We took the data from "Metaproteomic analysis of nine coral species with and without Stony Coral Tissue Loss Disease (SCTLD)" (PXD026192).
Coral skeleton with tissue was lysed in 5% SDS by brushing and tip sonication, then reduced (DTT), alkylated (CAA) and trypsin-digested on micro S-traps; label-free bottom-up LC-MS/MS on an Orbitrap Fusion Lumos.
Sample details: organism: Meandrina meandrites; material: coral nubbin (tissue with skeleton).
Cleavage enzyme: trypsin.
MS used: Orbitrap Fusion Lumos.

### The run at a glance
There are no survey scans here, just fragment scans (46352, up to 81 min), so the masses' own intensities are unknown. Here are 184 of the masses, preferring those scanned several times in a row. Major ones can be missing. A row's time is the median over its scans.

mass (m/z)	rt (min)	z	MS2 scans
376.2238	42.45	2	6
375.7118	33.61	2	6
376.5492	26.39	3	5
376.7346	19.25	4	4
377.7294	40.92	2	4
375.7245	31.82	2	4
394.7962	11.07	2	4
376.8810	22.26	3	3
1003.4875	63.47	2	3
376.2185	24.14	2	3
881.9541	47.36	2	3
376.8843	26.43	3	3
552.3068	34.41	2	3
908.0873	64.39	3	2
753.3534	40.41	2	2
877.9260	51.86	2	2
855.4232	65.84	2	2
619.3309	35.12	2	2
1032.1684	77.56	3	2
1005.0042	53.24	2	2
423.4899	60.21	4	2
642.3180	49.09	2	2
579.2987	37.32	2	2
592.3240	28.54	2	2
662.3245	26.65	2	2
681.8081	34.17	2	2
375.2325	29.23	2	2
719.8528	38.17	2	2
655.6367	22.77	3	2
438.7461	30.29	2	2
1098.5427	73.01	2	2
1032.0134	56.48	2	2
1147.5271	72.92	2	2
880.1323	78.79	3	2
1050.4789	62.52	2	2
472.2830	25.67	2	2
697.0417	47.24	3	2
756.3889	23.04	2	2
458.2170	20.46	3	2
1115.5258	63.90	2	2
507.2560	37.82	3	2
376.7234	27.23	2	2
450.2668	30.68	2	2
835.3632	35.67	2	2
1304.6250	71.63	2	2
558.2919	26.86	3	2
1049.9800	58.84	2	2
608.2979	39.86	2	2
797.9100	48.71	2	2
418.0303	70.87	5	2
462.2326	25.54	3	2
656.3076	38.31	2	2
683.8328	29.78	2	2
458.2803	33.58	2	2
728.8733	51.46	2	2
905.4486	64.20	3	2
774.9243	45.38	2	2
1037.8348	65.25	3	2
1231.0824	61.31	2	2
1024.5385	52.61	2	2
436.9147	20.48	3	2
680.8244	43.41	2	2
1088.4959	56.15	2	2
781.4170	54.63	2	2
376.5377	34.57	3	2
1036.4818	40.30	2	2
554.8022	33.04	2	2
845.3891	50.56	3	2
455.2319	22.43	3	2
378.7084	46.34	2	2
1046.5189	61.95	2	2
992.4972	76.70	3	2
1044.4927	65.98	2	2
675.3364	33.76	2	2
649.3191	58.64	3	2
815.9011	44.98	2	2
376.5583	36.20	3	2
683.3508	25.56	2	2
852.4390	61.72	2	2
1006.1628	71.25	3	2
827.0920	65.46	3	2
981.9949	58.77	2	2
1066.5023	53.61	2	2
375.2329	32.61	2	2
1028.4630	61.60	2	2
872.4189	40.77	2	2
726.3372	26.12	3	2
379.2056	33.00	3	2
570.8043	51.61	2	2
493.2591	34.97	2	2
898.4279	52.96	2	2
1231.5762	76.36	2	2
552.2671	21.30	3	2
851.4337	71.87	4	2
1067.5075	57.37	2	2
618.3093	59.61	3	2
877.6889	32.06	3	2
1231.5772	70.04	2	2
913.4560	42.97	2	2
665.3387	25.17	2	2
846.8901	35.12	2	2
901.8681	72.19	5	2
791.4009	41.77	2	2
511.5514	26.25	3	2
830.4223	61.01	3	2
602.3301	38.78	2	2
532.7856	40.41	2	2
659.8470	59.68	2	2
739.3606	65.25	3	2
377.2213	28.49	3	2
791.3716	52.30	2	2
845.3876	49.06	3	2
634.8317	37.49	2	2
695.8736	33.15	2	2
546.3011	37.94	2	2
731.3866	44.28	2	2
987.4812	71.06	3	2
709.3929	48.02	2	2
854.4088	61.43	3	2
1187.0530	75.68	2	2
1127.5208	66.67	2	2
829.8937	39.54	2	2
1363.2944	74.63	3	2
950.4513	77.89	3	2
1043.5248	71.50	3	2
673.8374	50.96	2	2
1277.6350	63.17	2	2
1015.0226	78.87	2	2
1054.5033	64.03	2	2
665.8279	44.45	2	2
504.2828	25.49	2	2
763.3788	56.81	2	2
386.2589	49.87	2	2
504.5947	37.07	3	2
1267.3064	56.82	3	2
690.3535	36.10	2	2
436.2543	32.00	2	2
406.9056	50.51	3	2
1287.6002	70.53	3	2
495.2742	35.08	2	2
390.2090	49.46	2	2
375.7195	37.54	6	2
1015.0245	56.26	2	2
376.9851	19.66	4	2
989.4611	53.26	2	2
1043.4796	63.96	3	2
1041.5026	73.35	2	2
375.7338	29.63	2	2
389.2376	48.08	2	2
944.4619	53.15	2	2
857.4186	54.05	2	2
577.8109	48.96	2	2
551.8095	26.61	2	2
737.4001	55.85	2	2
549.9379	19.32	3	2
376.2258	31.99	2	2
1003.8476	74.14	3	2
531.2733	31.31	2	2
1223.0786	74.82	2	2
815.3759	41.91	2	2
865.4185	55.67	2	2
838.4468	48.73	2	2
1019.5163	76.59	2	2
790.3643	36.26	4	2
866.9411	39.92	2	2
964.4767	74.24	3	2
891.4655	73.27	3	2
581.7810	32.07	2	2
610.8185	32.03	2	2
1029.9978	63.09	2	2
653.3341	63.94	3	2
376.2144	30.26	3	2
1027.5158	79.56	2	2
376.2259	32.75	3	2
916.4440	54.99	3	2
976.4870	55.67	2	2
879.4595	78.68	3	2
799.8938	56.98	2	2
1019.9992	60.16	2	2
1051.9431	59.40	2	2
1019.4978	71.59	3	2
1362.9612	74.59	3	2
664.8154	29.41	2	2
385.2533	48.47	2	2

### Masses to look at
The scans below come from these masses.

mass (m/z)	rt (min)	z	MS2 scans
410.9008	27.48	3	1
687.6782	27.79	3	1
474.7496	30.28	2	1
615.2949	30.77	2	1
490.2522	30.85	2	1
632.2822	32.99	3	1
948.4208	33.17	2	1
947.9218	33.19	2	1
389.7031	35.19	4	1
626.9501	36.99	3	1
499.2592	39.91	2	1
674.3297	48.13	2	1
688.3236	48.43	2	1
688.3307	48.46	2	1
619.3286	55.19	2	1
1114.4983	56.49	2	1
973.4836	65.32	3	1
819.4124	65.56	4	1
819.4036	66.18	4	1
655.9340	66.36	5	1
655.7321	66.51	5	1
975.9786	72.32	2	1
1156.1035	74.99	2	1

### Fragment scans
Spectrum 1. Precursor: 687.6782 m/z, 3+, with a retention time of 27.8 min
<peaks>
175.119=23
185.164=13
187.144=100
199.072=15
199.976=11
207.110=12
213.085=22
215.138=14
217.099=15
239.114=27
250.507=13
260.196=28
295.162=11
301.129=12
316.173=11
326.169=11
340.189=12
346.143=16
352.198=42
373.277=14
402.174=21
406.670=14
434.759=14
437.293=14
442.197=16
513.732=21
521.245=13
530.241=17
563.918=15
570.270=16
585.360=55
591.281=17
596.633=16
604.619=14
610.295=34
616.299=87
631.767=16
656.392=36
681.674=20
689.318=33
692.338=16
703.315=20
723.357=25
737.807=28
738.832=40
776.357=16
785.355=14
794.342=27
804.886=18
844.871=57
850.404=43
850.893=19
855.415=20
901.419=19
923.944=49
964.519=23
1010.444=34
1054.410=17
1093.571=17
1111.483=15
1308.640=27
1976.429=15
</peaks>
Proposed sequence: TIHTYHSEGAGGGHAPDIIK (confident, 99%)
Interpreted peaks:
<peaks>
175.119=23 (unassigned)
185.164=13 (unassigned)
187.144=100 (y3 2+)
199.072=15 (unassigned)
199.976=11 (unassigned)
207.110=12 (unassigned)
213.085=22 (internal-PD)
215.138=14 (b2)
217.099=15 (unassigned)
239.114=27 (internal-HT)
250.507=13 (unassigned)
260.196=28 (y2)
295.162=11 (unassigned)
301.129=12 (internal-YH)
316.173=11 (unassigned)
326.169=11 (internal-PDI)
340.189=12 (unassigned)
346.143=16 (unassigned)
352.198=42 (b3)
373.277=14 (y3)
402.174=21 (internal-HTY)
406.670=14 (unassigned)
434.759=14 (unassigned)
437.293=14 (unassigned)
442.197=16 (unassigned)
513.732=21 (b9 2+)
521.245=13 (unassigned)
530.241=17 (unassigned)
563.918=15 (unassigned)
570.270=16 (unassigned)
585.360=55 (y5)
591.281=17 (unassigned)
596.633=16 (unassigned)
604.619=14 (unassigned)
610.295=34 (unassigned)
616.299=87 (b5)
631.767=16 (unassigned)
656.392=36 (y6)
681.674=20 (precursor-H2O 3+)
689.318=33 (unassigned)
692.338=16 (unassigned)
703.315=20 (b14 2+)
723.357=25 (y15 2+)
737.807=28 (unassigned)
738.832=40 (b15 2+)
776.357=16 (unassigned)
785.355=14 (unassigned)
794.342=27 (unassigned)
804.886=18 (y16 2+)
844.871=57 (b17 2+)
850.404=43 (unassigned)
850.893=19 (unassigned)
855.415=20 (y17 2+)
901.419=19 (b18 2+)
923.944=49 (y18 2+)
964.519=23 (y10)
1010.444=34 (unassigned)
1054.410=17 (unassigned)
1093.571=17 (unassigned)
1111.483=15 (unassigned)
1308.640=27 (y14)
1976.429=15 (unassigned)
</peaks>

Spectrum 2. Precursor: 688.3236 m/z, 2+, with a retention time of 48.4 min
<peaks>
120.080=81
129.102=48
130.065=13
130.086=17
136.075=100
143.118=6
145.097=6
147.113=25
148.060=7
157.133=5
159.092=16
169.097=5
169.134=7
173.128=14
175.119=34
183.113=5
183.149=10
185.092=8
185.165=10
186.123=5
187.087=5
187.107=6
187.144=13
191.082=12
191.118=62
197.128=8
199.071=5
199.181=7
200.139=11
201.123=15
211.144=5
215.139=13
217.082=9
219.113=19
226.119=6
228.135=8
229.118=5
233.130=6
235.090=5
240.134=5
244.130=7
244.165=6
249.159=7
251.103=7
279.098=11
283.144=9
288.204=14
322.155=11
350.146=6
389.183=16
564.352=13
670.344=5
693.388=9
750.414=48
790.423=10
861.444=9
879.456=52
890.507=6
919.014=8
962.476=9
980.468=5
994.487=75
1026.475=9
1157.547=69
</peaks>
Proposed sequence: AFYDEGEYIIR (fairly confident, 90%)
Interpreted peaks:
<peaks>
120.080=81 (immonium F)
129.102=48 (unassigned)
130.065=13 (unassigned)
130.086=17 (unassigned)
136.075=100 (immonium Y)
143.118=6 (unassigned)
145.097=6 (unassigned)
147.113=25 (unassigned)
148.060=7 (unassigned)
157.133=5 (unassigned)
159.092=16 (unassigned)
169.097=5 (unassigned)
169.134=7 (unassigned)
173.128=14 (unassigned)
175.119=34 (y1)
183.113=5 (unassigned)
183.149=10 (unassigned)
185.092=8 (unassigned)
185.165=10 (unassigned)
186.123=5 (unassigned)
187.087=5 (unassigned)
187.107=6 (unassigned)
187.144=13 (unassigned)
191.082=12 (unassigned)
191.118=62 (a2)
197.128=8 (unassigned)
199.071=5 (unassigned)
199.181=7 (unassigned)
200.139=11 (unassigned)
201.123=15 (unassigned)
211.144=5 (unassigned)
215.139=13 (unassigned)
217.082=9 (unassigned)
219.113=19 (b2)
226.119=6 (unassigned)
228.135=8 (unassigned)
229.118=5 (unassigned)
233.130=6 (unassigned)
235.090=5 (unassigned)
240.134=5 (unassigned)
244.130=7 (unassigned)
244.165=6 (unassigned)
249.159=7 (unassigned)
251.103=7 (internal-YD-CO)
279.098=11 (internal-YD)
283.144=9 (unassigned)
288.204=14 (y2)
322.155=11 (unassigned)
350.146=6 (unassigned)
389.183=16 (unassigned)
564.352=13 (y4)
670.344=5 (unassigned)
693.388=9 (y5)
750.414=48 (y6)
790.423=10 (unassigned)
861.444=9 (y7-H2O)
879.456=52 (y7)
890.507=6 (unassigned)
919.014=8 (unassigned)
962.476=9 (unassigned)
980.468=5 (unassigned)
994.487=75 (y8)
1026.475=9 (unassigned)
1157.547=69 (y9)
</peaks>

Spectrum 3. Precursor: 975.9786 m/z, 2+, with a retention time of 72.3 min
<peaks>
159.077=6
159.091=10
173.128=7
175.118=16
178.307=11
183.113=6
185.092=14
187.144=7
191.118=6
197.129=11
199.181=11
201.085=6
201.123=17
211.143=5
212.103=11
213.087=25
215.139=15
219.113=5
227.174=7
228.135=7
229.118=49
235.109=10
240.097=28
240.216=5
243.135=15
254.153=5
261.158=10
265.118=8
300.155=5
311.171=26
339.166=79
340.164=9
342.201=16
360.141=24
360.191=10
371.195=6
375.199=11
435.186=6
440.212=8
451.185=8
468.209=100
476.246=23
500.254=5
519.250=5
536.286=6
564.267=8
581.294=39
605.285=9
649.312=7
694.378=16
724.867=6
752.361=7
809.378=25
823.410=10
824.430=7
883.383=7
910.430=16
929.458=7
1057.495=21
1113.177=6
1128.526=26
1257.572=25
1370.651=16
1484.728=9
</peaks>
Proposed sequence: (-17.03)-QQVELLEAFTGFETNNK (confident, 99%)
Interpreted peaks:
<peaks>
159.077=6 (internal-TG)
159.091=10 (unassigned)
173.128=7 (unassigned)
175.118=16 (unassigned)
178.307=11 (unassigned)
183.113=6 (unassigned)
185.092=14 (unassigned)
187.144=7 (unassigned)
191.118=6 (internal-AF-CO)
197.129=11 (unassigned)
199.181=11 (internal-LL-CO)
201.085=6 (internal-EA)
201.123=17 (internal-VE-CO)
211.143=5 (unassigned)
212.103=11 (a2)
213.087=25 (unassigned)
215.139=15 (internal-EL-CO)
219.113=5 (internal-AF)
227.174=7 (internal-LL)
228.135=7 (internal-QV)
229.118=49 (internal-VE)
235.109=10 (unassigned)
240.097=28 (b2)
240.216=5 (unassigned)
243.135=15 (internal-EL)
254.153=5 (unassigned)
261.158=10 (y2)
265.118=8 (unassigned)
300.155=5 (unassigned)
311.171=26 (a3)
339.166=79 (b3)
340.164=9 (unassigned)
342.201=16 (internal-VEL)
360.141=24 (unassigned)
360.191=10 (unassigned)
371.195=6 (unassigned)
375.199=11 (y3)
435.186=6 (internal-TGFE)
440.212=8 (a4)
451.185=8 (b4-NH3)
468.209=100 (b4)
476.246=23 (y4)
500.254=5 (unassigned)
519.250=5 (unassigned)
536.286=6 (unassigned)
564.267=8 (b5-NH3)
581.294=39 (b5)
605.285=9 (y5)
649.312=7 (unassigned)
694.378=16 (b6)
724.867=6 (unassigned)
752.361=7 (y6)
809.378=25 (y7)
823.410=10 (b7)
824.430=7 (unassigned)
883.383=7 (unassigned)
910.430=16 (y8)
929.458=7 (unassigned)
1057.495=21 (y9)
1113.177=6 (unassigned)
1128.526=26 (y10)
1257.572=25 (y11)
1370.651=16 (y12)
1484.728=9 (unassigned)
</peaks>

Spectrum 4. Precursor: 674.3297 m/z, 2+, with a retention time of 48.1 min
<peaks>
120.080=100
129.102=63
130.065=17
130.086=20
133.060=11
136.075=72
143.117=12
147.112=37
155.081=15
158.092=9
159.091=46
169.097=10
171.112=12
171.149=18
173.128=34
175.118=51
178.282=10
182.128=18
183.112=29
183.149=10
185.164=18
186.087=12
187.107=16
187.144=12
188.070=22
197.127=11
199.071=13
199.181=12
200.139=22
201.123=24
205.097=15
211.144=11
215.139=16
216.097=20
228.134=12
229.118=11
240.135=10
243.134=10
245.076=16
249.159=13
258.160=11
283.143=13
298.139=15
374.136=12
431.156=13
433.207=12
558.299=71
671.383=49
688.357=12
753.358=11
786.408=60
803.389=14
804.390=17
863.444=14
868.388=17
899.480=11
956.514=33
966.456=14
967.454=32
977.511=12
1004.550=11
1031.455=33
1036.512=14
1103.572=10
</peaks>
Proposed sequence: EDFGLDLPSAQR (fairly confident, 95%)
Interpreted peaks:
<peaks>
120.080=100 (immonium F)
129.102=63 (unassigned)
130.065=17 (unassigned)
130.086=20 (unassigned)
133.060=11 (unassigned)
136.075=72 (unassigned)
143.117=12 (unassigned)
147.112=37 (unassigned)
155.081=15 (unassigned)
158.092=9 (y1-NH3)
159.091=46 (unassigned)
169.097=10 (unassigned)
171.112=12 (unassigned)
171.149=18 (unassigned)
173.128=34 (unassigned)
175.118=51 (y1)
178.282=10 (unassigned)
182.128=18 (unassigned)
183.112=29 (unassigned)
183.149=10 (unassigned)
185.164=18 (unassigned)
186.087=12 (unassigned)
187.107=16 (unassigned)
187.144=12 (unassigned)
188.070=22 (unassigned)
197.127=11 (unassigned)
199.071=13 (unassigned)
199.181=12 (unassigned)
200.139=22 (unassigned)
201.123=24 (unassigned)
205.097=15 (unassigned)
211.144=11 (unassigned)
215.139=16 (unassigned)
216.097=20 (unassigned)
228.134=12 (unassigned)
229.118=11 (unassigned)
240.135=10 (unassigned)
243.134=10 (unassigned)
245.076=16 (b2)
249.159=13 (unassigned)
258.160=11 (unassigned)
283.143=13 (unassigned)
298.139=15 (unassigned)
374.136=12 (b3-H2O)
431.156=13 (b4-H2O)
433.207=12 (internal-DFGL)
558.299=71 (y5)
671.383=49 (y6)
688.357=12 (unassigned)
753.358=11 (unassigned)
786.408=60 (y7)
803.389=14 (unassigned)
804.390=17 (unassigned)
863.444=14 (unassigned)
868.388=17 (unassigned)
899.480=11 (unassigned)
956.514=33 (y9)
966.456=14 (unassigned)
967.454=32 (unassigned)
977.511=12 (unassigned)
1004.550=11 (unassigned)
1031.455=33 (unassigned)
1036.512=14 (unassigned)
1103.572=10 (y10)
</peaks>

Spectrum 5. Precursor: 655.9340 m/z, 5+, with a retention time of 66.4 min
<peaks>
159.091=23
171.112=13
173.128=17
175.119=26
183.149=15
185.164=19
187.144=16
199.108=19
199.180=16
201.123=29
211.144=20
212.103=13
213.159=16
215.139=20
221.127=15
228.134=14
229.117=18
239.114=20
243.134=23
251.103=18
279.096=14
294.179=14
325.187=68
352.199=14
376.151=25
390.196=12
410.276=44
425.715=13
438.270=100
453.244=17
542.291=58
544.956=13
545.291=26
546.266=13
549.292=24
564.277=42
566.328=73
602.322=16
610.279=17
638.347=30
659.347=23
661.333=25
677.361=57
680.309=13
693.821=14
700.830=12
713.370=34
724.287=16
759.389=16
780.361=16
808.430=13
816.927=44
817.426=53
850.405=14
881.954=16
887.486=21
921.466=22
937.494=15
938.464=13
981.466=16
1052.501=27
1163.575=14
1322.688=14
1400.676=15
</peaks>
Proposed sequence: HTLPDLPYDYDALQPTISAEIMQLHHQK at M+1 (fairly confident, 90%)
Interpreted peaks:
<peaks>
159.091=23 (unassigned)
171.112=13 (unassigned)
173.128=17 (unassigned)
175.119=26 (unassigned)
183.149=15 (unassigned)
185.164=19 (unassigned)
187.144=16 (unassigned)
199.108=19 (unassigned)
199.180=16 (unassigned)
201.123=29 (unassigned)
211.144=20 (unassigned)
212.103=13 (unassigned)
213.159=16 (unassigned)
215.139=20 (unassigned)
221.127=15 (unassigned)
228.134=14 (unassigned)
229.117=18 (unassigned)
239.114=20 (b2)
243.134=23 (unassigned)
251.103=18 (unassigned)
279.096=14 (unassigned)
294.179=14 (unassigned)
325.187=68 (unassigned)
352.199=14 (b3)
376.151=25 (internal-PYD)
390.196=12 (unassigned)
410.276=44 (unassigned)
425.715=13 (unassigned)
438.270=100 (unassigned)
453.244=17 (unassigned)
542.291=58 (unassigned)
544.956=13 (y14 3+)
545.291=26 (y14 3+ isotope)
546.266=13 (b5-H2O)
549.292=24 (y4)
564.277=42 (b5)
566.328=73 (unassigned)
602.322=16 (unassigned)
610.279=17 (unassigned)
638.347=30 (unassigned)
659.347=23 (b6-H2O)
661.333=25 (y11 2+)
677.361=57 (b6)
680.309=13 (unassigned)
693.821=14 (unassigned)
700.830=12 (unassigned)
713.370=34 (unassigned)
724.287=16 (unassigned)
759.389=16 (y13-H2O 2+)
780.361=16 (unassigned)
808.430=13 (y14-NH3 2+)
816.927=44 (y14 2+)
817.426=53 (y14 2+ isotope)
850.405=14 (unassigned)
881.954=16 (unassigned)
887.486=21 (unassigned)
921.466=22 (y7)
937.494=15 (b8)
938.464=13 (unassigned)
981.466=16 (unassigned)
1052.501=27 (b9)
1163.575=14 (unassigned)
1322.688=14 (unassigned)
1400.676=15 (unassigned)
</peaks>

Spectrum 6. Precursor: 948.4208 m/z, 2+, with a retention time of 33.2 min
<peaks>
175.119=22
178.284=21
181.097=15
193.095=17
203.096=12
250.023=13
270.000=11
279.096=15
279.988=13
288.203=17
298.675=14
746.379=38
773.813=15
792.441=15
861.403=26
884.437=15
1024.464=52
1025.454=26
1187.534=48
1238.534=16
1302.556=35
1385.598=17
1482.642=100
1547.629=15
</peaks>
Proposed sequence: GYKPM(+15.99)DYYDNNTELR at M+1 (confident, 99%)
Interpreted peaks:
<peaks>
175.119=22 (y1)
178.284=21 (unassigned)
181.097=15 (unassigned)
193.095=17 (a2)
203.096=12 (unassigned)
250.023=13 (unassigned)
270.000=11 (unassigned)
279.096=15 (internal-DY)
279.988=13 (unassigned)
288.203=17 (y2)
298.675=14 (unassigned)
746.379=38 (y6)
773.813=15 (unassigned)
792.441=15 (unassigned)
861.403=26 (y7)
884.437=15 (unassigned)
1024.464=52 (y8)
1025.454=26 (unassigned)
1187.534=48 (y9)
1238.534=16 (unassigned)
1302.556=35 (y10)
1385.598=17 (y11-CH4SO)
1482.642=100 (y12-CH4SO)
1547.629=15 (unassigned)
</peaks>

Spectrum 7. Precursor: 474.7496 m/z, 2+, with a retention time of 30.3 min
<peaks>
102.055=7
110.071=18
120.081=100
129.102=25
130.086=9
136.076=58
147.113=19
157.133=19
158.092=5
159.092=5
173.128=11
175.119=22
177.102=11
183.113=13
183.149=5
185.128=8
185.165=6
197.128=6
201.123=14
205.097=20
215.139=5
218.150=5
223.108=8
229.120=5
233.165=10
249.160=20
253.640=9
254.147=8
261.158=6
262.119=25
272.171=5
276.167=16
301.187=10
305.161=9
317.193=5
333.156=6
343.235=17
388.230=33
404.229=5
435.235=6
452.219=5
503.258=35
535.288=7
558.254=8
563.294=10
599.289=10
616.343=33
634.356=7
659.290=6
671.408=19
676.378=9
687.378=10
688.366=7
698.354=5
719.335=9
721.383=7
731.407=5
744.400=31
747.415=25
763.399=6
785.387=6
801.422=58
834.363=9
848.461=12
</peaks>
Proposed sequence: no confident match

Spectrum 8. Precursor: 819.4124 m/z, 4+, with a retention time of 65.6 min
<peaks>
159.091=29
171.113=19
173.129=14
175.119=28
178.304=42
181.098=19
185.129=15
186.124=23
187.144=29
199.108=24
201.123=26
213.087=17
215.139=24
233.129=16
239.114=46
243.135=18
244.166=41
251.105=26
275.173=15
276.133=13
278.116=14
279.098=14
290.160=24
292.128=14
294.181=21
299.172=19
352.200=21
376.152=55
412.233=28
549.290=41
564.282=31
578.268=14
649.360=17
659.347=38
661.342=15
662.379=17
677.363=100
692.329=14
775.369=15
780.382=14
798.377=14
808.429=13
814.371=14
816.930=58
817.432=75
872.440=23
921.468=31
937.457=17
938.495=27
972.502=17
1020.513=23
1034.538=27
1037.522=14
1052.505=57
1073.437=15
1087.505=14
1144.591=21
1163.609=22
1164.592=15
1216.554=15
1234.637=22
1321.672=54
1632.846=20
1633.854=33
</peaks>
Proposed sequence: HTLPDLPYDYDALQPTISAEIMQLHHQK (confident, 99%)
Interpreted peaks:
<peaks>
159.091=29 (unassigned)
171.113=19 (internal-PT-CO)
173.129=14 (internal-IS-CO)
175.119=28 (unassigned)
178.304=42 (unassigned)
181.098=19 (internal-PT-H2O)
185.129=15 (internal-AL)
186.124=23 (unassigned)
187.144=29 (internal-TL-CO)
199.108=24 (internal-PT)
201.123=26 (internal-IS)
213.087=17 (internal-PD)
215.139=24 (internal-TL)
233.129=16 (unassigned)
239.114=46 (b2)
243.135=18 (internal-EI)
244.166=41 (unassigned)
251.105=26 (internal-YD-CO)
275.173=15 (y2)
276.133=13 (unassigned)
278.116=14 (unassigned)
279.098=14 (internal-YD)
290.160=24 (unassigned)
292.128=14 (unassigned)
294.181=21 (unassigned)
299.172=19 (unassigned)
352.200=21 (b3)
376.152=55 (internal-PYD)
412.233=28 (y3)
549.290=41 (y4)
564.282=31 (b5)
578.268=14 (unassigned)
649.360=17 (unassigned)
659.347=38 (b6-H2O)
661.342=15 (y11 2+)
662.379=17 (y5)
677.363=100 (b6)
692.329=14 (unassigned)
775.369=15 (unassigned)
780.382=14 (unassigned)
798.377=14 (unassigned)
808.429=13 (y14-NH3 2+)
814.371=14 (unassigned)
816.930=58 (y14 2+)
817.432=75 (y14 2+ isotope)
872.440=23 (y15-NH3 2+)
921.468=31 (y7)
937.457=17 (unassigned)
938.495=27 (unassigned)
972.502=17 (unassigned)
1020.513=23 (unassigned)
1034.538=27 (y8)
1037.522=14 (unassigned)
1052.505=57 (b9)
1073.437=15 (unassigned)
1087.505=14 (unassigned)
1144.591=21 (unassigned)
1163.609=22 (y9)
1164.592=15 (unassigned)
1216.554=15 (unassigned)
1234.637=22 (y10)
1321.672=54 (y11)
1632.846=20 (y14)
1633.854=33 (y14 isotope)
</peaks>

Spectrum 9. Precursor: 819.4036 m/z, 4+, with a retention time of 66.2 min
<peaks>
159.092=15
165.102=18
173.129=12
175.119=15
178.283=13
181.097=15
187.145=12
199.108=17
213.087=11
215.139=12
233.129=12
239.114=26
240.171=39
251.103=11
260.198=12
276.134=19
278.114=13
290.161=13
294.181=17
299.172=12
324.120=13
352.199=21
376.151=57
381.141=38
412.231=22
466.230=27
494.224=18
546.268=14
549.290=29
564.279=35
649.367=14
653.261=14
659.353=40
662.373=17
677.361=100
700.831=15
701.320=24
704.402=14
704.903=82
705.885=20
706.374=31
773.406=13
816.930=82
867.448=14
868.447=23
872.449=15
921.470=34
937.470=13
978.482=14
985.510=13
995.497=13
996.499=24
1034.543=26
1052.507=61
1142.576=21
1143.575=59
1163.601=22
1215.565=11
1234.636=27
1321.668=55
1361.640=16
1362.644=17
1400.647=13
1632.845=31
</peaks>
The same precursor as scan 8. Recurring here: scan 8's y4, y5, y7, y9, y10, y11, y14 and y14 2+.
Proposed sequence: HTLPDLPYDYDALQPTISAEIMQLHHQK (fairly confident, 90%)
Interpreted peaks:
<peaks>
159.092=15 (unassigned)
165.102=18 (unassigned)
173.129=12 (unassigned)
175.119=15 (unassigned)
178.283=13 (unassigned)
181.097=15 (internal-PT-H2O)
187.145=12 (internal-TL-CO)
199.108=17 (internal-PT)
213.087=11 (internal-PD)
215.139=12 (internal-TL)
233.129=12 (unassigned)
239.114=26 (b2)
240.171=39 (unassigned)
251.103=11 (unassigned)
260.198=12 (unassigned)
276.134=19 (unassigned)
278.114=13 (unassigned)
290.161=13 (unassigned)
294.181=17 (unassigned)
299.172=12 (unassigned)
324.120=13 (unassigned)
352.199=21 (b3)
376.151=57 (internal-PYD)
381.141=38 (unassigned)
412.231=22 (y3)
466.230=27 (unassigned)
494.224=18 (unassigned)
546.268=14 (b5-H2O)
549.290=29 (y4)
564.279=35 (b5)
649.367=14 (a6)
653.261=14 (unassigned)
659.353=40 (b6-H2O)
662.373=17 (y5)
677.361=100 (b6)
700.831=15 (unassigned)
701.320=24 (b12 2+)
704.402=14 (unassigned)
704.903=82 (unassigned)
705.885=20 (unassigned)
706.374=31 (unassigned)
773.406=13 (y6-NH3)
816.930=82 (y14 2+)
867.448=14 (unassigned)
868.447=23 (unassigned)
872.449=15 (y15-NH3 2+)
921.470=34 (y7)
937.470=13 (b8)
978.482=14 (unassigned)
985.510=13 (unassigned)
995.497=13 (unassigned)
996.499=24 (unassigned)
1034.543=26 (unassigned)
1052.507=61 (b9)
1142.576=21 (unassigned)
1143.575=59 (unassigned)
1163.601=22 (y9)
1215.565=11 (b10)
1234.636=27 (y10)
1321.668=55 (y11)
1361.640=16 (unassigned)
1362.644=17 (unassigned)
1400.647=13 (unassigned)
1632.845=31 (y14)
</peaks>

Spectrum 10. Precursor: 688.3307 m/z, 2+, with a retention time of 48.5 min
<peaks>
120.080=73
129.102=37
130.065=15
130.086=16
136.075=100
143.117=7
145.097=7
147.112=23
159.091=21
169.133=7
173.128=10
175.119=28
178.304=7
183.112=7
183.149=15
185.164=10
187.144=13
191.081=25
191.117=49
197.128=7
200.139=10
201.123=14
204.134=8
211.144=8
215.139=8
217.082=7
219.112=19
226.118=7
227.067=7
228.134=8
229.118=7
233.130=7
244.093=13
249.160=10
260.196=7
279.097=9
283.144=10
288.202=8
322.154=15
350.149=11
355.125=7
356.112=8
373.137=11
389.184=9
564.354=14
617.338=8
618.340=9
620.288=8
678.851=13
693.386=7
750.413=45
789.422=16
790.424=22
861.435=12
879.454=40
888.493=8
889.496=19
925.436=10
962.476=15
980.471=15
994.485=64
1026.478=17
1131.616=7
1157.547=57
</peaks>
Same precursor as scan 2 and at about the same time. The peaks in common include scan 2's y1, y2, y4, y5, y6, y7, y8 and y9.
Proposed sequence: AFYDEGEYIIR (confident, 99%)
Interpreted peaks:
<peaks>
120.080=73 (immonium F)
129.102=37 (unassigned)
130.065=15 (unassigned)
130.086=16 (unassigned)
136.075=100 (immonium Y)
143.117=7 (unassigned)
145.097=7 (unassigned)
147.112=23 (unassigned)
159.091=21 (unassigned)
169.133=7 (unassigned)
173.128=10 (unassigned)
175.119=28 (y1)
178.304=7 (unassigned)
183.112=7 (unassigned)
183.149=15 (unassigned)
185.164=10 (unassigned)
187.144=13 (unassigned)
191.081=25 (unassigned)
191.117=49 (a2)
197.128=7 (unassigned)
200.139=10 (unassigned)
201.123=14 (unassigned)
204.134=8 (unassigned)
211.144=8 (unassigned)
215.139=8 (unassigned)
217.082=7 (unassigned)
219.112=19 (b2)
226.118=7 (unassigned)
227.067=7 (unassigned)
228.134=8 (unassigned)
229.118=7 (unassigned)
233.130=7 (unassigned)
244.093=13 (unassigned)
249.160=10 (unassigned)
260.196=7 (unassigned)
279.097=9 (internal-YD)
283.144=10 (unassigned)
288.202=8 (y2)
322.154=15 (unassigned)
350.149=11 (unassigned)
355.125=7 (unassigned)
356.112=8 (unassigned)
373.137=11 (unassigned)
389.184=9 (unassigned)
564.354=14 (y4)
617.338=8 (unassigned)
618.340=9 (unassigned)
620.288=8 (unassigned)
678.851=13 (unassigned)
693.386=7 (y5)
750.413=45 (y6)
789.422=16 (unassigned)
790.424=22 (unassigned)
861.435=12 (unassigned)
879.454=40 (y7)
888.493=8 (unassigned)
889.496=19 (unassigned)
925.436=10 (unassigned)
962.476=15 (unassigned)
980.471=15 (unassigned)
994.485=64 (y8)
1026.478=17 (unassigned)
1131.616=7 (unassigned)
1157.547=57 (y9)
</peaks>

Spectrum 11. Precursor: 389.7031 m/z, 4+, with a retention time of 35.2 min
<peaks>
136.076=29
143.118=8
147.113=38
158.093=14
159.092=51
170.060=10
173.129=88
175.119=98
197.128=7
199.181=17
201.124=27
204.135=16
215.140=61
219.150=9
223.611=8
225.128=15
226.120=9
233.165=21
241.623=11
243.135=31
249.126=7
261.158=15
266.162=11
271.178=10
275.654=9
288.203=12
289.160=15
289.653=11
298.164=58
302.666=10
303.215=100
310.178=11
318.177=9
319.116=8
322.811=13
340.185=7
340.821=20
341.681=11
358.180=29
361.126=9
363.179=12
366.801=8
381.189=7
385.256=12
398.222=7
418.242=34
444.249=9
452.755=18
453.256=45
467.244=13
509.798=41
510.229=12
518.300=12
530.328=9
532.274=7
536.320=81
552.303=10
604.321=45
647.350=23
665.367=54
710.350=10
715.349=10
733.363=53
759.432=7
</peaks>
Proposed sequence: HKDELSLEWDKR (confident, 99%)
Interpreted peaks:
<peaks>
136.076=29 (unassigned)
143.118=8 (unassigned)
147.113=38 (unassigned)
158.093=14 (y1-NH3)
159.092=51 (immonium W)
170.060=10 (unassigned)
173.129=88 (unassigned)
175.119=98 (y1)
197.128=7 (unassigned)
199.181=17 (unassigned)
201.124=27 (unassigned)
204.135=16 (unassigned)
215.140=61 (unassigned)
219.150=9 (unassigned)
223.611=8 (unassigned)
225.128=15 (unassigned)
226.120=9 (unassigned)
233.165=21 (unassigned)
241.623=11 (unassigned)
243.135=31 (unassigned)
249.126=7 (unassigned)
261.158=15 (unassigned)
266.162=11 (b2)
271.178=10 (unassigned)
275.654=9 (unassigned)
288.203=12 (unassigned)
289.160=15 (unassigned)
289.653=11 (unassigned)
298.164=58 (unassigned)
302.666=10 (y4 2+)
303.215=100 (y2)
310.178=11 (unassigned)
318.177=9 (unassigned)
319.116=8 (unassigned)
322.811=13 (unassigned)
340.185=7 (unassigned)
340.821=20 (unassigned)
341.681=11 (unassigned)
358.180=29 (y5-H2O 2+)
361.126=9 (unassigned)
363.179=12 (b3-H2O)
366.801=8 (unassigned)
381.189=7 (b3)
385.256=12 (unassigned)
398.222=7 (unassigned)
418.242=34 (y3)
444.249=9 (unassigned)
452.755=18 (unassigned)
453.256=45 (unassigned)
467.244=13 (y7 2+)
509.798=41 (unassigned)
510.229=12 (b4)
518.300=12 (unassigned)
530.328=9 (unassigned)
532.274=7 (unassigned)
536.320=81 (unassigned)
552.303=10 (unassigned)
604.321=45 (y4)
647.350=23 (unassigned)
665.367=54 (unassigned)
710.350=10 (b6)
715.349=10 (y5-H2O)
733.363=53 (y5)
759.432=7 (unassigned)
</peaks>

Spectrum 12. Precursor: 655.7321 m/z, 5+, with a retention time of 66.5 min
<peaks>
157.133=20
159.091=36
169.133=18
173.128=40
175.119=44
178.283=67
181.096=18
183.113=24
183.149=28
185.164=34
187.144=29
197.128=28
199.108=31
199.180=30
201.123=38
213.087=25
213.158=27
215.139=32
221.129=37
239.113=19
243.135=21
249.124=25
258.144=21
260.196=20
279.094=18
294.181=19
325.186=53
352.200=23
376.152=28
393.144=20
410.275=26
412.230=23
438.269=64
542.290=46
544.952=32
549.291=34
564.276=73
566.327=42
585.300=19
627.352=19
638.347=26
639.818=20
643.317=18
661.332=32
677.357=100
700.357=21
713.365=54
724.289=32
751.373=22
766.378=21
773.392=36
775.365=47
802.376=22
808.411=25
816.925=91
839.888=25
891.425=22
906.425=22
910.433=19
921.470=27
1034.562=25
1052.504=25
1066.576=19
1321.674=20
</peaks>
Same neutral mass as scan 8, at another charge. Recurring here: that scan's b6, b9, y3, y4, y7, y11, y11 2+ and y14 2+.
Proposed sequence: HTLPDLPYDYDALQPTISAEIMQLHHQK (fairly confident, 90%)
Interpreted peaks:
<peaks>
157.133=20 (unassigned)
159.091=36 (unassigned)
169.133=18 (unassigned)
173.128=40 (unassigned)
175.119=44 (unassigned)
178.283=67 (unassigned)
181.096=18 (unassigned)
183.113=24 (unassigned)
183.149=28 (unassigned)
185.164=34 (unassigned)
187.144=29 (unassigned)
197.128=28 (unassigned)
199.108=31 (unassigned)
199.180=30 (unassigned)
201.123=38 (unassigned)
213.087=25 (unassigned)
213.158=27 (unassigned)
215.139=32 (unassigned)
221.129=37 (unassigned)
239.113=19 (b2)
243.135=21 (unassigned)
249.124=25 (unassigned)
258.144=21 (y2-NH3)
260.196=20 (unassigned)
279.094=18 (unassigned)
294.181=19 (unassigned)
325.186=53 (unassigned)
352.200=23 (b3)
376.152=28 (internal-PYD)
393.144=20 (unassigned)
410.275=26 (unassigned)
412.230=23 (y3)
438.269=64 (unassigned)
542.290=46 (unassigned)
544.952=32 (y14 3+)
549.291=34 (y4)
564.276=73 (b5)
566.327=42 (unassigned)
585.300=19 (unassigned)
627.352=19 (unassigned)
638.347=26 (unassigned)
639.818=20 (unassigned)
643.317=18 (unassigned)
661.332=32 (y11 2+)
677.357=100 (b6)
700.357=21 (unassigned)
713.365=54 (unassigned)
724.289=32 (unassigned)
751.373=22 (unassigned)
766.378=21 (unassigned)
773.392=36 (y6-NH3)
775.365=47 (unassigned)
802.376=22 (unassigned)
808.411=25 (y14-NH3 2+)
816.925=91 (y14 2+)
839.888=25 (unassigned)
891.425=22 (unassigned)
906.425=22 (unassigned)
910.433=19 (unassigned)
921.470=27 (y7)
1034.562=25 (y8)
1052.504=25 (b9)
1066.576=19 (unassigned)
1321.674=20 (y11)
</peaks>

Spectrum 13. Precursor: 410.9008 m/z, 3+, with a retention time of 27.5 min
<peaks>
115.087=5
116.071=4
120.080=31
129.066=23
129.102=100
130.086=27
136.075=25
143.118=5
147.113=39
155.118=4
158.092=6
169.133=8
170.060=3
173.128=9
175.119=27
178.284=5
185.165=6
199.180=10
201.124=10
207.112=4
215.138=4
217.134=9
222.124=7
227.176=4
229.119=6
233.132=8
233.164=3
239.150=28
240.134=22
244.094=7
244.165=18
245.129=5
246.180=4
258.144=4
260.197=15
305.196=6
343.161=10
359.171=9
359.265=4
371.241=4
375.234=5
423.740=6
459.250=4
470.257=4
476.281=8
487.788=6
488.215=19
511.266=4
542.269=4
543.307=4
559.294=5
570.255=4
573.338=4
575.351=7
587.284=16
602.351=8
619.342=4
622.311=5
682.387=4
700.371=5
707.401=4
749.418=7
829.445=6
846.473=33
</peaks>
Proposed sequence: GAQKPFNEVIK (confident, 99%)
Interpreted peaks:
<peaks>
115.087=5 (unassigned)
116.071=4 (unassigned)
120.080=31 (immonium F)
129.066=23 (b2)
129.102=100 (y1-H2O)
130.086=27 (y1-NH3)
136.075=25 (unassigned)
143.118=5 (unassigned)
147.113=39 (y1)
155.118=4 (unassigned)
158.092=6 (unassigned)
169.133=8 (unassigned)
170.060=3 (unassigned)
173.128=9 (unassigned)
175.119=27 (unassigned)
178.284=5 (unassigned)
185.165=6 (unassigned)
199.180=10 (unassigned)
201.124=10 (unassigned)
207.112=4 (unassigned)
215.138=4 (unassigned)
217.134=9 (unassigned)
222.124=7 (unassigned)
227.176=4 (unassigned)
229.119=6 (unassigned)
233.132=8 (unassigned)
233.164=3 (unassigned)
239.150=28 (unassigned)
240.134=22 (unassigned)
244.094=7 (unassigned)
244.165=18 (unassigned)
245.129=5 (unassigned)
246.180=4 (unassigned)
258.144=4 (unassigned)
260.197=15 (y2)
305.196=6 (unassigned)
343.161=10 (internal-NEV)
359.171=9 (internal-PFN)
359.265=4 (y3)
371.241=4 (unassigned)
375.234=5 (unassigned)
423.740=6 (y7 2+)
459.250=4 (unassigned)
470.257=4 (unassigned)
476.281=8 (unassigned)
487.788=6 (y8 2+)
488.215=19 (internal-PFNE)
511.266=4 (unassigned)
542.269=4 (unassigned)
543.307=4 (y9-NH3 2+)
559.294=5 (unassigned)
570.255=4 (unassigned)
573.338=4 (unassigned)
575.351=7 (unassigned)
587.284=16 (internal-PFNEV)
602.351=8 (y5)
619.342=4 (unassigned)
622.311=5 (unassigned)
682.387=4 (unassigned)
700.371=5 (internal-PFNEVI)
707.401=4 (unassigned)
749.418=7 (y6)
829.445=6 (y7-NH3)
846.473=33 (y7)
</peaks>

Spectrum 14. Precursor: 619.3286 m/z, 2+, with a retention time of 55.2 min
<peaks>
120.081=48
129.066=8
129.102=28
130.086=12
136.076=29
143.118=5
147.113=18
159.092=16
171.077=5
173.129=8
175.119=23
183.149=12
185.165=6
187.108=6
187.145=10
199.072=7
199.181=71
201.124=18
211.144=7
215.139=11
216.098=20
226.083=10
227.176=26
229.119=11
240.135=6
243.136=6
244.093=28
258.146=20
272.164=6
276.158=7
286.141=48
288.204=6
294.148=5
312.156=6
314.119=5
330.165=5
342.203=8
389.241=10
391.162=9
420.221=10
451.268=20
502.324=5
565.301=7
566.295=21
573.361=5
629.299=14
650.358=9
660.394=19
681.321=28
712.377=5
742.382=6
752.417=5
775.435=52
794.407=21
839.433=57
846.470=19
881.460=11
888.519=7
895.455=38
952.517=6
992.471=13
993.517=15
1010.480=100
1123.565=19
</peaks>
Proposed sequence: DGIIPISFTM(+15.99)K (confident, 99%)
Interpreted peaks:
<peaks>
120.081=48 (immonium F)
129.066=8 (unassigned)
129.102=28 (y1-H2O)
130.086=12 (y1-NH3)
136.076=29 (unassigned)
143.118=5 (unassigned)
147.113=18 (y1)
159.092=16 (unassigned)
171.077=5 (unassigned)
173.129=8 (unassigned)
175.119=23 (unassigned)
183.149=12 (unassigned)
185.165=6 (unassigned)
187.108=6 (unassigned)
187.145=10 (unassigned)
199.072=7 (unassigned)
199.181=71 (unassigned)
201.124=18 (unassigned)
211.144=7 (unassigned)
215.139=11 (unassigned)
216.098=20 (unassigned)
226.083=10 (unassigned)
227.176=26 (unassigned)
229.119=11 (unassigned)
240.135=6 (unassigned)
243.136=6 (unassigned)
244.093=28 (unassigned)
258.146=20 (a3)
272.164=6 (unassigned)
276.158=7 (unassigned)
286.141=48 (b3)
288.204=6 (unassigned)
294.148=5 (y2)
312.156=6 (unassigned)
314.119=5 (unassigned)
330.165=5 (unassigned)
342.203=8 (unassigned)
389.241=10 (unassigned)
391.162=9 (unassigned)
420.221=10 (y7 2+)
451.268=20 (unassigned)
502.324=5 (unassigned)
565.301=7 (y5-CH4SO)
566.295=21 (unassigned)
573.361=5 (unassigned)
629.299=14 (y5)
650.358=9 (unassigned)
660.394=19 (unassigned)
681.321=28 (unassigned)
712.377=5 (unassigned)
742.382=6 (y6)
752.417=5 (unassigned)
775.435=52 (y7-CH4SO)
794.407=21 (unassigned)
839.433=57 (y7)
846.470=19 (unassigned)
881.460=11 (unassigned)
888.519=7 (y8-CH4SO)
895.455=38 (unassigned)
952.517=6 (y8)
992.471=13 (unassigned)
993.517=15 (unassigned)
1010.480=100 (unassigned)
1123.565=19 (unassigned)
</peaks>

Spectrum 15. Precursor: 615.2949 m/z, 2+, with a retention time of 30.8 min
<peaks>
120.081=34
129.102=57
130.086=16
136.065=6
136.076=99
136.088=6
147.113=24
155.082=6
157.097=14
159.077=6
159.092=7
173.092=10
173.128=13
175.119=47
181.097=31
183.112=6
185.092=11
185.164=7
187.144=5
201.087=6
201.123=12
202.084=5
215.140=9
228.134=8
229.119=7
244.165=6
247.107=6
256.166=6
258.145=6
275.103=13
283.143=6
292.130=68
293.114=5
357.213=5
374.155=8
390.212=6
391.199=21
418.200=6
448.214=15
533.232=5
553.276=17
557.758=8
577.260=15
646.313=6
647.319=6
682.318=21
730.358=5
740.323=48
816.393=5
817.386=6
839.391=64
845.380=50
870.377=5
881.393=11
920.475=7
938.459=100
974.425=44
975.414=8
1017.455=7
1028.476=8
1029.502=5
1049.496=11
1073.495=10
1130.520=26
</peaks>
Proposed sequence: VGVEYEYNTR (confident, 99%)
Interpreted peaks:
<peaks>
120.081=34 (unassigned)
129.102=57 (a2)
130.086=16 (unassigned)
136.065=6 (unassigned)
136.076=99 (immonium Y)
136.088=6 (unassigned)
147.113=24 (unassigned)
155.082=6 (unassigned)
157.097=14 (b2)
159.077=6 (unassigned)
159.092=7 (unassigned)
173.092=10 (unassigned)
173.128=13 (unassigned)
175.119=47 (y1)
181.097=31 (unassigned)
183.112=6 (unassigned)
185.092=11 (unassigned)
185.164=7 (unassigned)
187.144=5 (unassigned)
201.087=6 (unassigned)
201.123=12 (unassigned)
202.084=5 (unassigned)
215.140=9 (unassigned)
228.134=8 (unassigned)
229.119=7 (unassigned)
244.165=6 (unassigned)
247.107=6 (unassigned)
256.166=6 (b3)
258.145=6 (unassigned)
275.103=13 (unassigned)
283.143=6 (unassigned)
292.130=68 (unassigned)
293.114=5 (unassigned)
357.213=5 (unassigned)
374.155=8 (unassigned)
390.212=6 (y3)
391.199=21 (unassigned)
418.200=6 (unassigned)
448.214=15 (unassigned)
533.232=5 (unassigned)
553.276=17 (y4)
557.758=8 (unassigned)
577.260=15 (unassigned)
646.313=6 (unassigned)
647.319=6 (unassigned)
682.318=21 (y5)
730.358=5 (unassigned)
740.323=48 (unassigned)
816.393=5 (unassigned)
817.386=6 (unassigned)
839.391=64 (unassigned)
845.380=50 (y6)
870.377=5 (unassigned)
881.393=11 (unassigned)
920.475=7 (unassigned)
938.459=100 (unassigned)
974.425=44 (y7)
975.414=8 (unassigned)
1017.455=7 (unassigned)
1028.476=8 (unassigned)
1029.502=5 (unassigned)
1049.496=11 (unassigned)
1073.495=10 (y8)
1130.520=26 (y9)
</peaks>

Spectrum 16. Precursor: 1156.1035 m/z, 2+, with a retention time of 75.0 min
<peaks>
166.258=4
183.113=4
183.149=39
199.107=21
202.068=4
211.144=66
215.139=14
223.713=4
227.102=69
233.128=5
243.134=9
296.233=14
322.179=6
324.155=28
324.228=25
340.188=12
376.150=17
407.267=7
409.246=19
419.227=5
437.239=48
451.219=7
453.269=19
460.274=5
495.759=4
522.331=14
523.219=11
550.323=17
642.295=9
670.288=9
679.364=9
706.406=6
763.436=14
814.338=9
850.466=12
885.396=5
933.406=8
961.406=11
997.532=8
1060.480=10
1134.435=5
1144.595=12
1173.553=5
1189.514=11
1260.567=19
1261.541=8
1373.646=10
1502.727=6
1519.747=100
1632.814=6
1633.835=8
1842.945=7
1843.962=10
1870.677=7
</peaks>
Proposed sequence: ELPEPLIPYDFFSGFVEAIK (confident, 99%)
Interpreted peaks:
<peaks>
166.258=4 (unassigned)
183.113=4 (unassigned)
183.149=39 (unassigned)
199.107=21 (unassigned)
202.068=4 (unassigned)
211.144=66 (unassigned)
215.139=14 (a2)
223.713=4 (unassigned)
227.102=69 (unassigned)
233.128=5 (unassigned)
243.134=9 (b2)
296.233=14 (unassigned)
322.179=6 (b3-H2O)
324.155=28 (internal-PEP)
324.228=25 (internal-PLI)
340.188=12 (b3)
376.150=17 (internal-PYD)
407.267=7 (unassigned)
409.246=19 (unassigned)
419.227=5 (unassigned)
437.239=48 (internal-LPEP)
451.219=7 (b4-H2O)
453.269=19 (internal-EPLI)
460.274=5 (y4)
495.759=4 (unassigned)
522.331=14 (unassigned)
523.219=11 (internal-PYDF)
550.323=17 (internal-PEPLI)
642.295=9 (unassigned)
670.288=9 (internal-PYDFF)
679.364=9 (b6)
706.406=6 (y6)
763.436=14 (y7)
814.338=9 (unassigned)
850.466=12 (y8)
885.396=5 (unassigned)
933.406=8 (unassigned)
961.406=11 (unassigned)
997.532=8 (y9)
1060.480=10 (unassigned)
1134.435=5 (unassigned)
1144.595=12 (y10)
1173.553=5 (unassigned)
1189.514=11 (unassigned)
1260.567=19 (unassigned)
1261.541=8 (unassigned)
1373.646=10 (unassigned)
1502.727=6 (y13-NH3)
1519.747=100 (y13)
1632.814=6 (y14)
1633.835=8 (unassigned)
1842.945=7 (y16)
1843.962=10 (y16 isotope)
1870.677=7 (unassigned)
</peaks>

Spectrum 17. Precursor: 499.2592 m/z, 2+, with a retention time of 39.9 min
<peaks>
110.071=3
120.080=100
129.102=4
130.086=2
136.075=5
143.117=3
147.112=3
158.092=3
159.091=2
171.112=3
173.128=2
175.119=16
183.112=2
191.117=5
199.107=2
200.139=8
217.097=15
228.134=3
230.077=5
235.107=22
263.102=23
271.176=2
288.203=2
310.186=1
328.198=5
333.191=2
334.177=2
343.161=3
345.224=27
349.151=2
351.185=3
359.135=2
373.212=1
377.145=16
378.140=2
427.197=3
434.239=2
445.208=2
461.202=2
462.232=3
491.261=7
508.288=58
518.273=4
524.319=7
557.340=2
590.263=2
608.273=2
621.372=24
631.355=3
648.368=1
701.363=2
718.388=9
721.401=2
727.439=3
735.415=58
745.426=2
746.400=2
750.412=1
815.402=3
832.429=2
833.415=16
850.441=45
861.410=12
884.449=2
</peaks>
Proposed sequence: FDNLYGIR (confident, 99%)
Interpreted peaks:
<peaks>
110.071=3 (unassigned)
120.080=100 (immonium F)
129.102=4 (unassigned)
130.086=2 (unassigned)
136.075=5 (immonium Y)
143.117=3 (internal-GI-CO)
147.112=3 (unassigned)
158.092=3 (y1-NH3)
159.091=2 (unassigned)
171.112=3 (internal-GI)
173.128=2 (unassigned)
175.119=16 (y1)
183.112=2 (unassigned)
191.117=5 (unassigned)
199.107=2 (unassigned)
200.139=8 (internal-NL-CO)
217.097=15 (unassigned)
228.134=3 (internal-NL)
230.077=5 (internal-DN)
235.107=22 (a2)
263.102=23 (b2)
271.176=2 (y2-NH3)
288.203=2 (y2)
310.186=1 (unassigned)
328.198=5 (y3-NH3)
333.191=2 (unassigned)
334.177=2 (internal-LYG)
343.161=3 (internal-DNL)
345.224=27 (y3)
349.151=2 (a3)
351.185=3 (unassigned)
359.135=2 (b3-H2O)
373.212=1 (unassigned)
377.145=16 (b3)
378.140=2 (unassigned)
427.197=3 (unassigned)
434.239=2 (unassigned)
445.208=2 (unassigned)
461.202=2 (unassigned)
462.232=3 (unassigned)
491.261=7 (y4-NH3)
508.288=58 (y4)
518.273=4 (unassigned)
524.319=7 (unassigned)
557.340=2 (unassigned)
590.263=2 (unassigned)
608.273=2 (unassigned)
621.372=24 (y5)
631.355=3 (unassigned)
648.368=1 (unassigned)
701.363=2 (unassigned)
718.388=9 (y6-NH3)
721.401=2 (unassigned)
727.439=3 (unassigned)
735.415=58 (y6)
745.426=2 (unassigned)
746.400=2 (unassigned)
750.412=1 (unassigned)
815.402=3 (unassigned)
832.429=2 (y7-H2O)
833.415=16 (y7-NH3)
850.441=45 (y7)
861.410=12 (unassigned)
884.449=2 (unassigned)
</peaks>

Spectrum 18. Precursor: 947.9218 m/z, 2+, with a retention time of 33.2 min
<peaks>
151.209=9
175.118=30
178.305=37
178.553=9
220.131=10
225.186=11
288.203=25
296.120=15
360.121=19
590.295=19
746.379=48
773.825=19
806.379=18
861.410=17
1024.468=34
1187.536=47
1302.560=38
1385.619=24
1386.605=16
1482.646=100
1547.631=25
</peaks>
Proposed sequence: GYKPM(+15.99)DYYDNNTELR (confident, 99%)
Interpreted peaks:
<peaks>
151.209=9 (unassigned)
175.118=30 (y1)
178.305=37 (unassigned)
178.553=9 (unassigned)
220.131=10 (unassigned)
225.186=11 (unassigned)
288.203=25 (y2)
296.120=15 (unassigned)
360.121=19 (internal-PM(+15.99)D)
590.295=19 (unassigned)
746.379=48 (y6)
773.825=19 (y12 2+)
806.379=18 (unassigned)
861.410=17 (y7)
1024.468=34 (y8)
1187.536=47 (y9)
1302.560=38 (y10)
1385.619=24 (unassigned)
1386.605=16 (unassigned)
1482.646=100 (y12-CH4SO)
1547.631=25 (unassigned)
</peaks>

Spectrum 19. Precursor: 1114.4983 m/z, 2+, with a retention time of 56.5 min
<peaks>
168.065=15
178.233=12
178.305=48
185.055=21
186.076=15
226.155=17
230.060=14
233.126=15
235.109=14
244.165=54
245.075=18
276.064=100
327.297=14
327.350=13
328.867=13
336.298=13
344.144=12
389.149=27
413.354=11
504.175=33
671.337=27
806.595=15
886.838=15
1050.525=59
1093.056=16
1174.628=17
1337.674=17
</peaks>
Proposed sequence: C(+57.02)DIDEEEYGIYAVTYYPK (fairly confident, 90%)
Interpreted peaks:
<peaks>
168.065=15 (unassigned)
178.233=12 (unassigned)
178.305=48 (unassigned)
185.055=21 (unassigned)
186.076=15 (unassigned)
226.155=17 (y2-H2O)
230.060=14 (unassigned)
233.126=15 (unassigned)
235.109=14 (internal-YA)
244.165=54 (y2)
245.075=18 (internal-DE)
276.064=100 (b2)
327.297=14 (unassigned)
327.350=13 (unassigned)
328.867=13 (unassigned)
336.298=13 (unassigned)
344.144=12 (internal-DID)
389.149=27 (b3)
413.354=11 (unassigned)
504.175=33 (b4)
671.337=27 (y5)
806.595=15 (unassigned)
886.838=15 (unassigned)
1050.525=59 (unassigned)
1093.056=16 (unassigned)
1174.628=17 (unassigned)
1337.674=17 (y11)
</peaks>

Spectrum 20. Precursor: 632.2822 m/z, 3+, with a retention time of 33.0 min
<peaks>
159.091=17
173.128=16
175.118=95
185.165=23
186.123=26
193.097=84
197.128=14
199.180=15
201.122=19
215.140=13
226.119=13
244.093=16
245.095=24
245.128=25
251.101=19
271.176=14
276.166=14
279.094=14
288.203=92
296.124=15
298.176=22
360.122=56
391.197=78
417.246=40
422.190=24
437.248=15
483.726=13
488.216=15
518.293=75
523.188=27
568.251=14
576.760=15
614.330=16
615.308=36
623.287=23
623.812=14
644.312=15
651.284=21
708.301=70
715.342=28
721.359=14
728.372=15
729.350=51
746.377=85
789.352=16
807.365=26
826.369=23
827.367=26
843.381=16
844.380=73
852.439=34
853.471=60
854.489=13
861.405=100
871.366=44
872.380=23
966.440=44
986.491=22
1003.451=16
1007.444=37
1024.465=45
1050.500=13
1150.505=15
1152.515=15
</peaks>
Same neutral mass as scan 18, at another charge and at about the same time. The peaks in common include scan 18's y1, y2, y6, y7 and y8.
Proposed sequence: GYKPM(+15.99)DYYDNNTELR (confident, 99%)
Interpreted peaks:
<peaks>
159.091=17 (unassigned)
173.128=16 (unassigned)
175.118=95 (y1)
185.165=23 (unassigned)
186.123=26 (unassigned)
193.097=84 (a2)
197.128=14 (unassigned)
199.180=15 (unassigned)
201.122=19 (unassigned)
215.140=13 (unassigned)
226.119=13 (unassigned)
244.093=16 (unassigned)
245.095=24 (internal-PM(+15.99))
245.128=25 (unassigned)
251.101=19 (unassigned)
271.176=14 (y2-NH3)
276.166=14 (unassigned)
279.094=14 (unassigned)
288.203=92 (y2)
296.124=15 (unassigned)
298.176=22 (unassigned)
360.122=56 (internal-PM(+15.99)D)
391.197=78 (unassigned)
417.246=40 (y3)
422.190=24 (unassigned)
437.248=15 (unassigned)
483.726=13 (unassigned)
488.216=15 (internal-KPM(+15.99)D)
518.293=75 (y4)
523.188=27 (internal-PM(+15.99)DY)
568.251=14 (unassigned)
576.760=15 (unassigned)
614.330=16 (y5-H2O)
615.308=36 (y5-NH3)
623.287=23 (unassigned)
623.812=14 (unassigned)
644.312=15 (unassigned)
651.284=21 (unassigned)
708.301=70 (b6)
715.342=28 (unassigned)
721.359=14 (unassigned)
728.372=15 (y6-H2O)
729.350=51 (y6-NH3)
746.377=85 (y6)
789.352=16 (unassigned)
807.365=26 (b7-CH4SO)
826.369=23 (unassigned)
827.367=26 (unassigned)
843.381=16 (unassigned)
844.380=73 (y7-NH3)
852.439=34 (unassigned)
853.471=60 (unassigned)
854.489=13 (unassigned)
861.405=100 (y7)
871.366=44 (b7)
872.380=23 (unassigned)
966.440=44 (unassigned)
986.491=22 (unassigned)
1003.451=16 (unassigned)
1007.444=37 (y8-NH3)
1024.465=45 (y8)
1050.500=13 (unassigned)
1150.505=15 (unassigned)
1152.515=15 (unassigned)
</peaks>

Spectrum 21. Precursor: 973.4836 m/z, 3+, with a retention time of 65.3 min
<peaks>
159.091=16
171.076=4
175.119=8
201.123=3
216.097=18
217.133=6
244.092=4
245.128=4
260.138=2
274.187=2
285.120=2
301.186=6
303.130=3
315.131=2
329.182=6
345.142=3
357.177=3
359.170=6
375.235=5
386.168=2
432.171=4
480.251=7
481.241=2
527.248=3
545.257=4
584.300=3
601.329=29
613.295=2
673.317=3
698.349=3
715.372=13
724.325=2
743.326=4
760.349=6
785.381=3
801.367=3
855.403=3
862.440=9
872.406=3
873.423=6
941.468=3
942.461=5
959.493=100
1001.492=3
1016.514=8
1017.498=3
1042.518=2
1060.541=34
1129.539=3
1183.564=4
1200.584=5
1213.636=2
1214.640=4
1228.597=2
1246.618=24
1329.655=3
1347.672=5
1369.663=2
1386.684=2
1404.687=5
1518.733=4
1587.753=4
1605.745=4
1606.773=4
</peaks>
Proposed sequence: unidentified

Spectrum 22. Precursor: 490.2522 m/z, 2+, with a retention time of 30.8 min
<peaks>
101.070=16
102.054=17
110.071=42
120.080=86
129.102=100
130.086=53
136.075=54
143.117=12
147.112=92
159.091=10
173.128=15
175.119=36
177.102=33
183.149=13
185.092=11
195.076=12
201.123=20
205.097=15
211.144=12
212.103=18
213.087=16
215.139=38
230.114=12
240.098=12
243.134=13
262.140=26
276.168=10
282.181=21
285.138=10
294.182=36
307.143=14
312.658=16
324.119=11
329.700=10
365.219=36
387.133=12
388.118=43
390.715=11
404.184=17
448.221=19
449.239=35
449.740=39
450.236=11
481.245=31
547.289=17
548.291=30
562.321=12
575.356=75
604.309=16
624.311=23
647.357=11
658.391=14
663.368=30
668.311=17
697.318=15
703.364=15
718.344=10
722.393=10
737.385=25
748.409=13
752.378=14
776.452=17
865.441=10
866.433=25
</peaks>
Proposed sequence: QEM(+15.99)PLAFK (fairly confident, 85%); other (doubtful, 15%)
Interpreted peaks:
<peaks>
101.070=16 (a1)
102.054=17 (immonium E)
110.071=42 (unassigned)
120.080=86 (immonium F)
129.102=100 (y1-H2O)
130.086=53 (y1-NH3)
136.075=54 (unassigned)
143.117=12 (unassigned)
147.112=92 (y1)
159.091=10 (unassigned)
173.128=15 (unassigned)
175.119=36 (unassigned)
177.102=33 (unassigned)
183.149=13 (unassigned)
185.092=11 (unassigned)
195.076=12 (unassigned)
201.123=20 (unassigned)
205.097=15 (unassigned)
211.144=12 (unassigned)
212.103=18 (unassigned)
213.087=16 (unassigned)
215.139=38 (unassigned)
230.114=12 (a2)
240.098=12 (b2-H2O)
243.134=13 (unassigned)
262.140=26 (unassigned)
276.168=10 (unassigned)
282.181=21 (internal-PLA)
285.138=10 (unassigned)
294.182=36 (y2)
307.143=14 (unassigned)
312.658=16 (unassigned)
324.119=11 (unassigned)
329.700=10 (unassigned)
365.219=36 (y3)
387.133=12 (b3-H2O)
388.118=43 (b3-NH3)
390.715=11 (unassigned)
404.184=17 (unassigned)
448.221=19 (unassigned)
449.239=35 (unassigned)
449.740=39 (unassigned)
450.236=11 (unassigned)
481.245=31 (precursor-H2O 2+)
547.289=17 (unassigned)
548.291=30 (unassigned)
562.321=12 (unassigned)
575.356=75 (y5)
604.309=16 (unassigned)
624.311=23 (unassigned)
647.357=11 (unassigned)
658.391=14 (y6-CH4SO)
663.368=30 (unassigned)
668.311=17 (b6-H2O)
697.318=15 (unassigned)
703.364=15 (unassigned)
718.344=10 (unassigned)
722.393=10 (y6)
737.385=25 (unassigned)
748.409=13 (unassigned)
752.378=14 (unassigned)
776.452=17 (unassigned)
865.441=10 (unassigned)
866.433=25 (unassigned)
</peaks>

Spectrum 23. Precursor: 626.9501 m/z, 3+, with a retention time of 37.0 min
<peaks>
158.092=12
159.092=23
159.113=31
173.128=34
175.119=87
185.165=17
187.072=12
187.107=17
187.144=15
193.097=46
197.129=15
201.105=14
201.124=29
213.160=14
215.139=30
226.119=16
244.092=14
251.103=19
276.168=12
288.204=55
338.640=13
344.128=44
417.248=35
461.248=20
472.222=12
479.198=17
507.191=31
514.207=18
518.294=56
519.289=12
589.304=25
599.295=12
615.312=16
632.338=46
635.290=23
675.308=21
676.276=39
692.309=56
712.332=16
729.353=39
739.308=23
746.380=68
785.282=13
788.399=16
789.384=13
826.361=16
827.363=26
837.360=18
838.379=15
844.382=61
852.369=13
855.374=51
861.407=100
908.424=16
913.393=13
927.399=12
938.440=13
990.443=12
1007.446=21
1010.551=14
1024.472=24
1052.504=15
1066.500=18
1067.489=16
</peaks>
Relative to scan 20, the neutral mass is about 16.00 Da lighter. The peaks in common include that scan's y1, y2, y3, y4, y6, y7 and y8. Shifted by that mass: that scan's b6 to 692.309, b7 to 855.374.
Proposed sequence: GYKPMDYYDNNTELR (confident, 99%)
Interpreted peaks:
<peaks>
158.092=12 (y1-NH3)
159.092=23 (unassigned)
159.113=31 (unassigned)
173.128=34 (unassigned)
175.119=87 (y1)
185.165=17 (unassigned)
187.072=12 (unassigned)
187.107=17 (unassigned)
187.144=15 (unassigned)
193.097=46 (a2)
197.129=15 (unassigned)
201.105=14 (unassigned)
201.124=29 (unassigned)
213.160=14 (unassigned)
215.139=30 (unassigned)
226.119=16 (unassigned)
244.092=14 (unassigned)
251.103=19 (unassigned)
276.168=12 (unassigned)
288.204=55 (y2)
338.640=13 (unassigned)
344.128=44 (internal-PMD)
417.248=35 (y3)
461.248=20 (unassigned)
472.222=12 (internal-KPMD)
479.198=17 (unassigned)
507.191=31 (internal-PMDY)
514.207=18 (unassigned)
518.294=56 (y4)
519.289=12 (unassigned)
589.304=25 (unassigned)
599.295=12 (unassigned)
615.312=16 (y5-NH3)
632.338=46 (y5)
635.290=23 (unassigned)
675.308=21 (unassigned)
676.276=39 (unassigned)
692.309=56 (b6)
712.332=16 (unassigned)
729.353=39 (y6-NH3)
739.308=23 (unassigned)
746.380=68 (y6)
785.282=13 (internal-PMDYYD)
788.399=16 (unassigned)
789.384=13 (unassigned)
826.361=16 (unassigned)
827.363=26 (unassigned)
837.360=18 (b7-H2O)
838.379=15 (unassigned)
844.382=61 (y7-NH3)
852.369=13 (unassigned)
855.374=51 (b7)
861.407=100 (y7)
908.424=16 (unassigned)
913.393=13 (unassigned)
927.399=12 (unassigned)
938.440=13 (unassigned)
990.443=12 (unassigned)
1007.446=21 (y8-NH3)
1010.551=14 (unassigned)
1024.472=24 (y8)
1052.504=15 (unassigned)
1066.500=18 (unassigned)
1067.489=16 (unassigned)
</peaks>

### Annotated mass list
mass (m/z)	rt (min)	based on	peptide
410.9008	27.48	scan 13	GAQKPFNEVIK
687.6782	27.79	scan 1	TIHTYHSEGAGGGHAPDIIK
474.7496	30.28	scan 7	unknown
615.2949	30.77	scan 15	VGVEYEYNTR
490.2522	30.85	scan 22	QEM(+15.99)PLAFK
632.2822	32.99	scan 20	GYKPM(+15.99)DYYDNNTELR
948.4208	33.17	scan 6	GYKPM(+15.99)DYYDNNTELR at M+1
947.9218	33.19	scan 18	GYKPM(+15.99)DYYDNNTELR
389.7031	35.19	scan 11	HKDELSLEWDKR
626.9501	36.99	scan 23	GYKPMDYYDNNTELR
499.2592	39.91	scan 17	FDNLYGIR
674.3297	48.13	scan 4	EDFGLDLPSAQR
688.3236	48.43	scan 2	AFYDEGEYIIR
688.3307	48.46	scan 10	AFYDEGEYIIR
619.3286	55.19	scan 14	DGIIPISFTM(+15.99)K
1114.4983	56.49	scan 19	C(+57.02)DIDEEEYGIYAVTYYPK
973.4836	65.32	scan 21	unknown
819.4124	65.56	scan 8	HTLPDLPYDYDALQPTISAEIMQLHHQK
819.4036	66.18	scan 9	HTLPDLPYDYDALQPTISAEIMQLHHQK
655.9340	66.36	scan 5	HTLPDLPYDYDALQPTISAEIMQLHHQK at M+1
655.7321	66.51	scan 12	HTLPDLPYDYDALQPTISAEIMQLHHQK
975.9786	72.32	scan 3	(-17.03)-QQVELLEAFTGFETNNK
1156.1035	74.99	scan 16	ELPEPLIPYDFFSGFVEAIK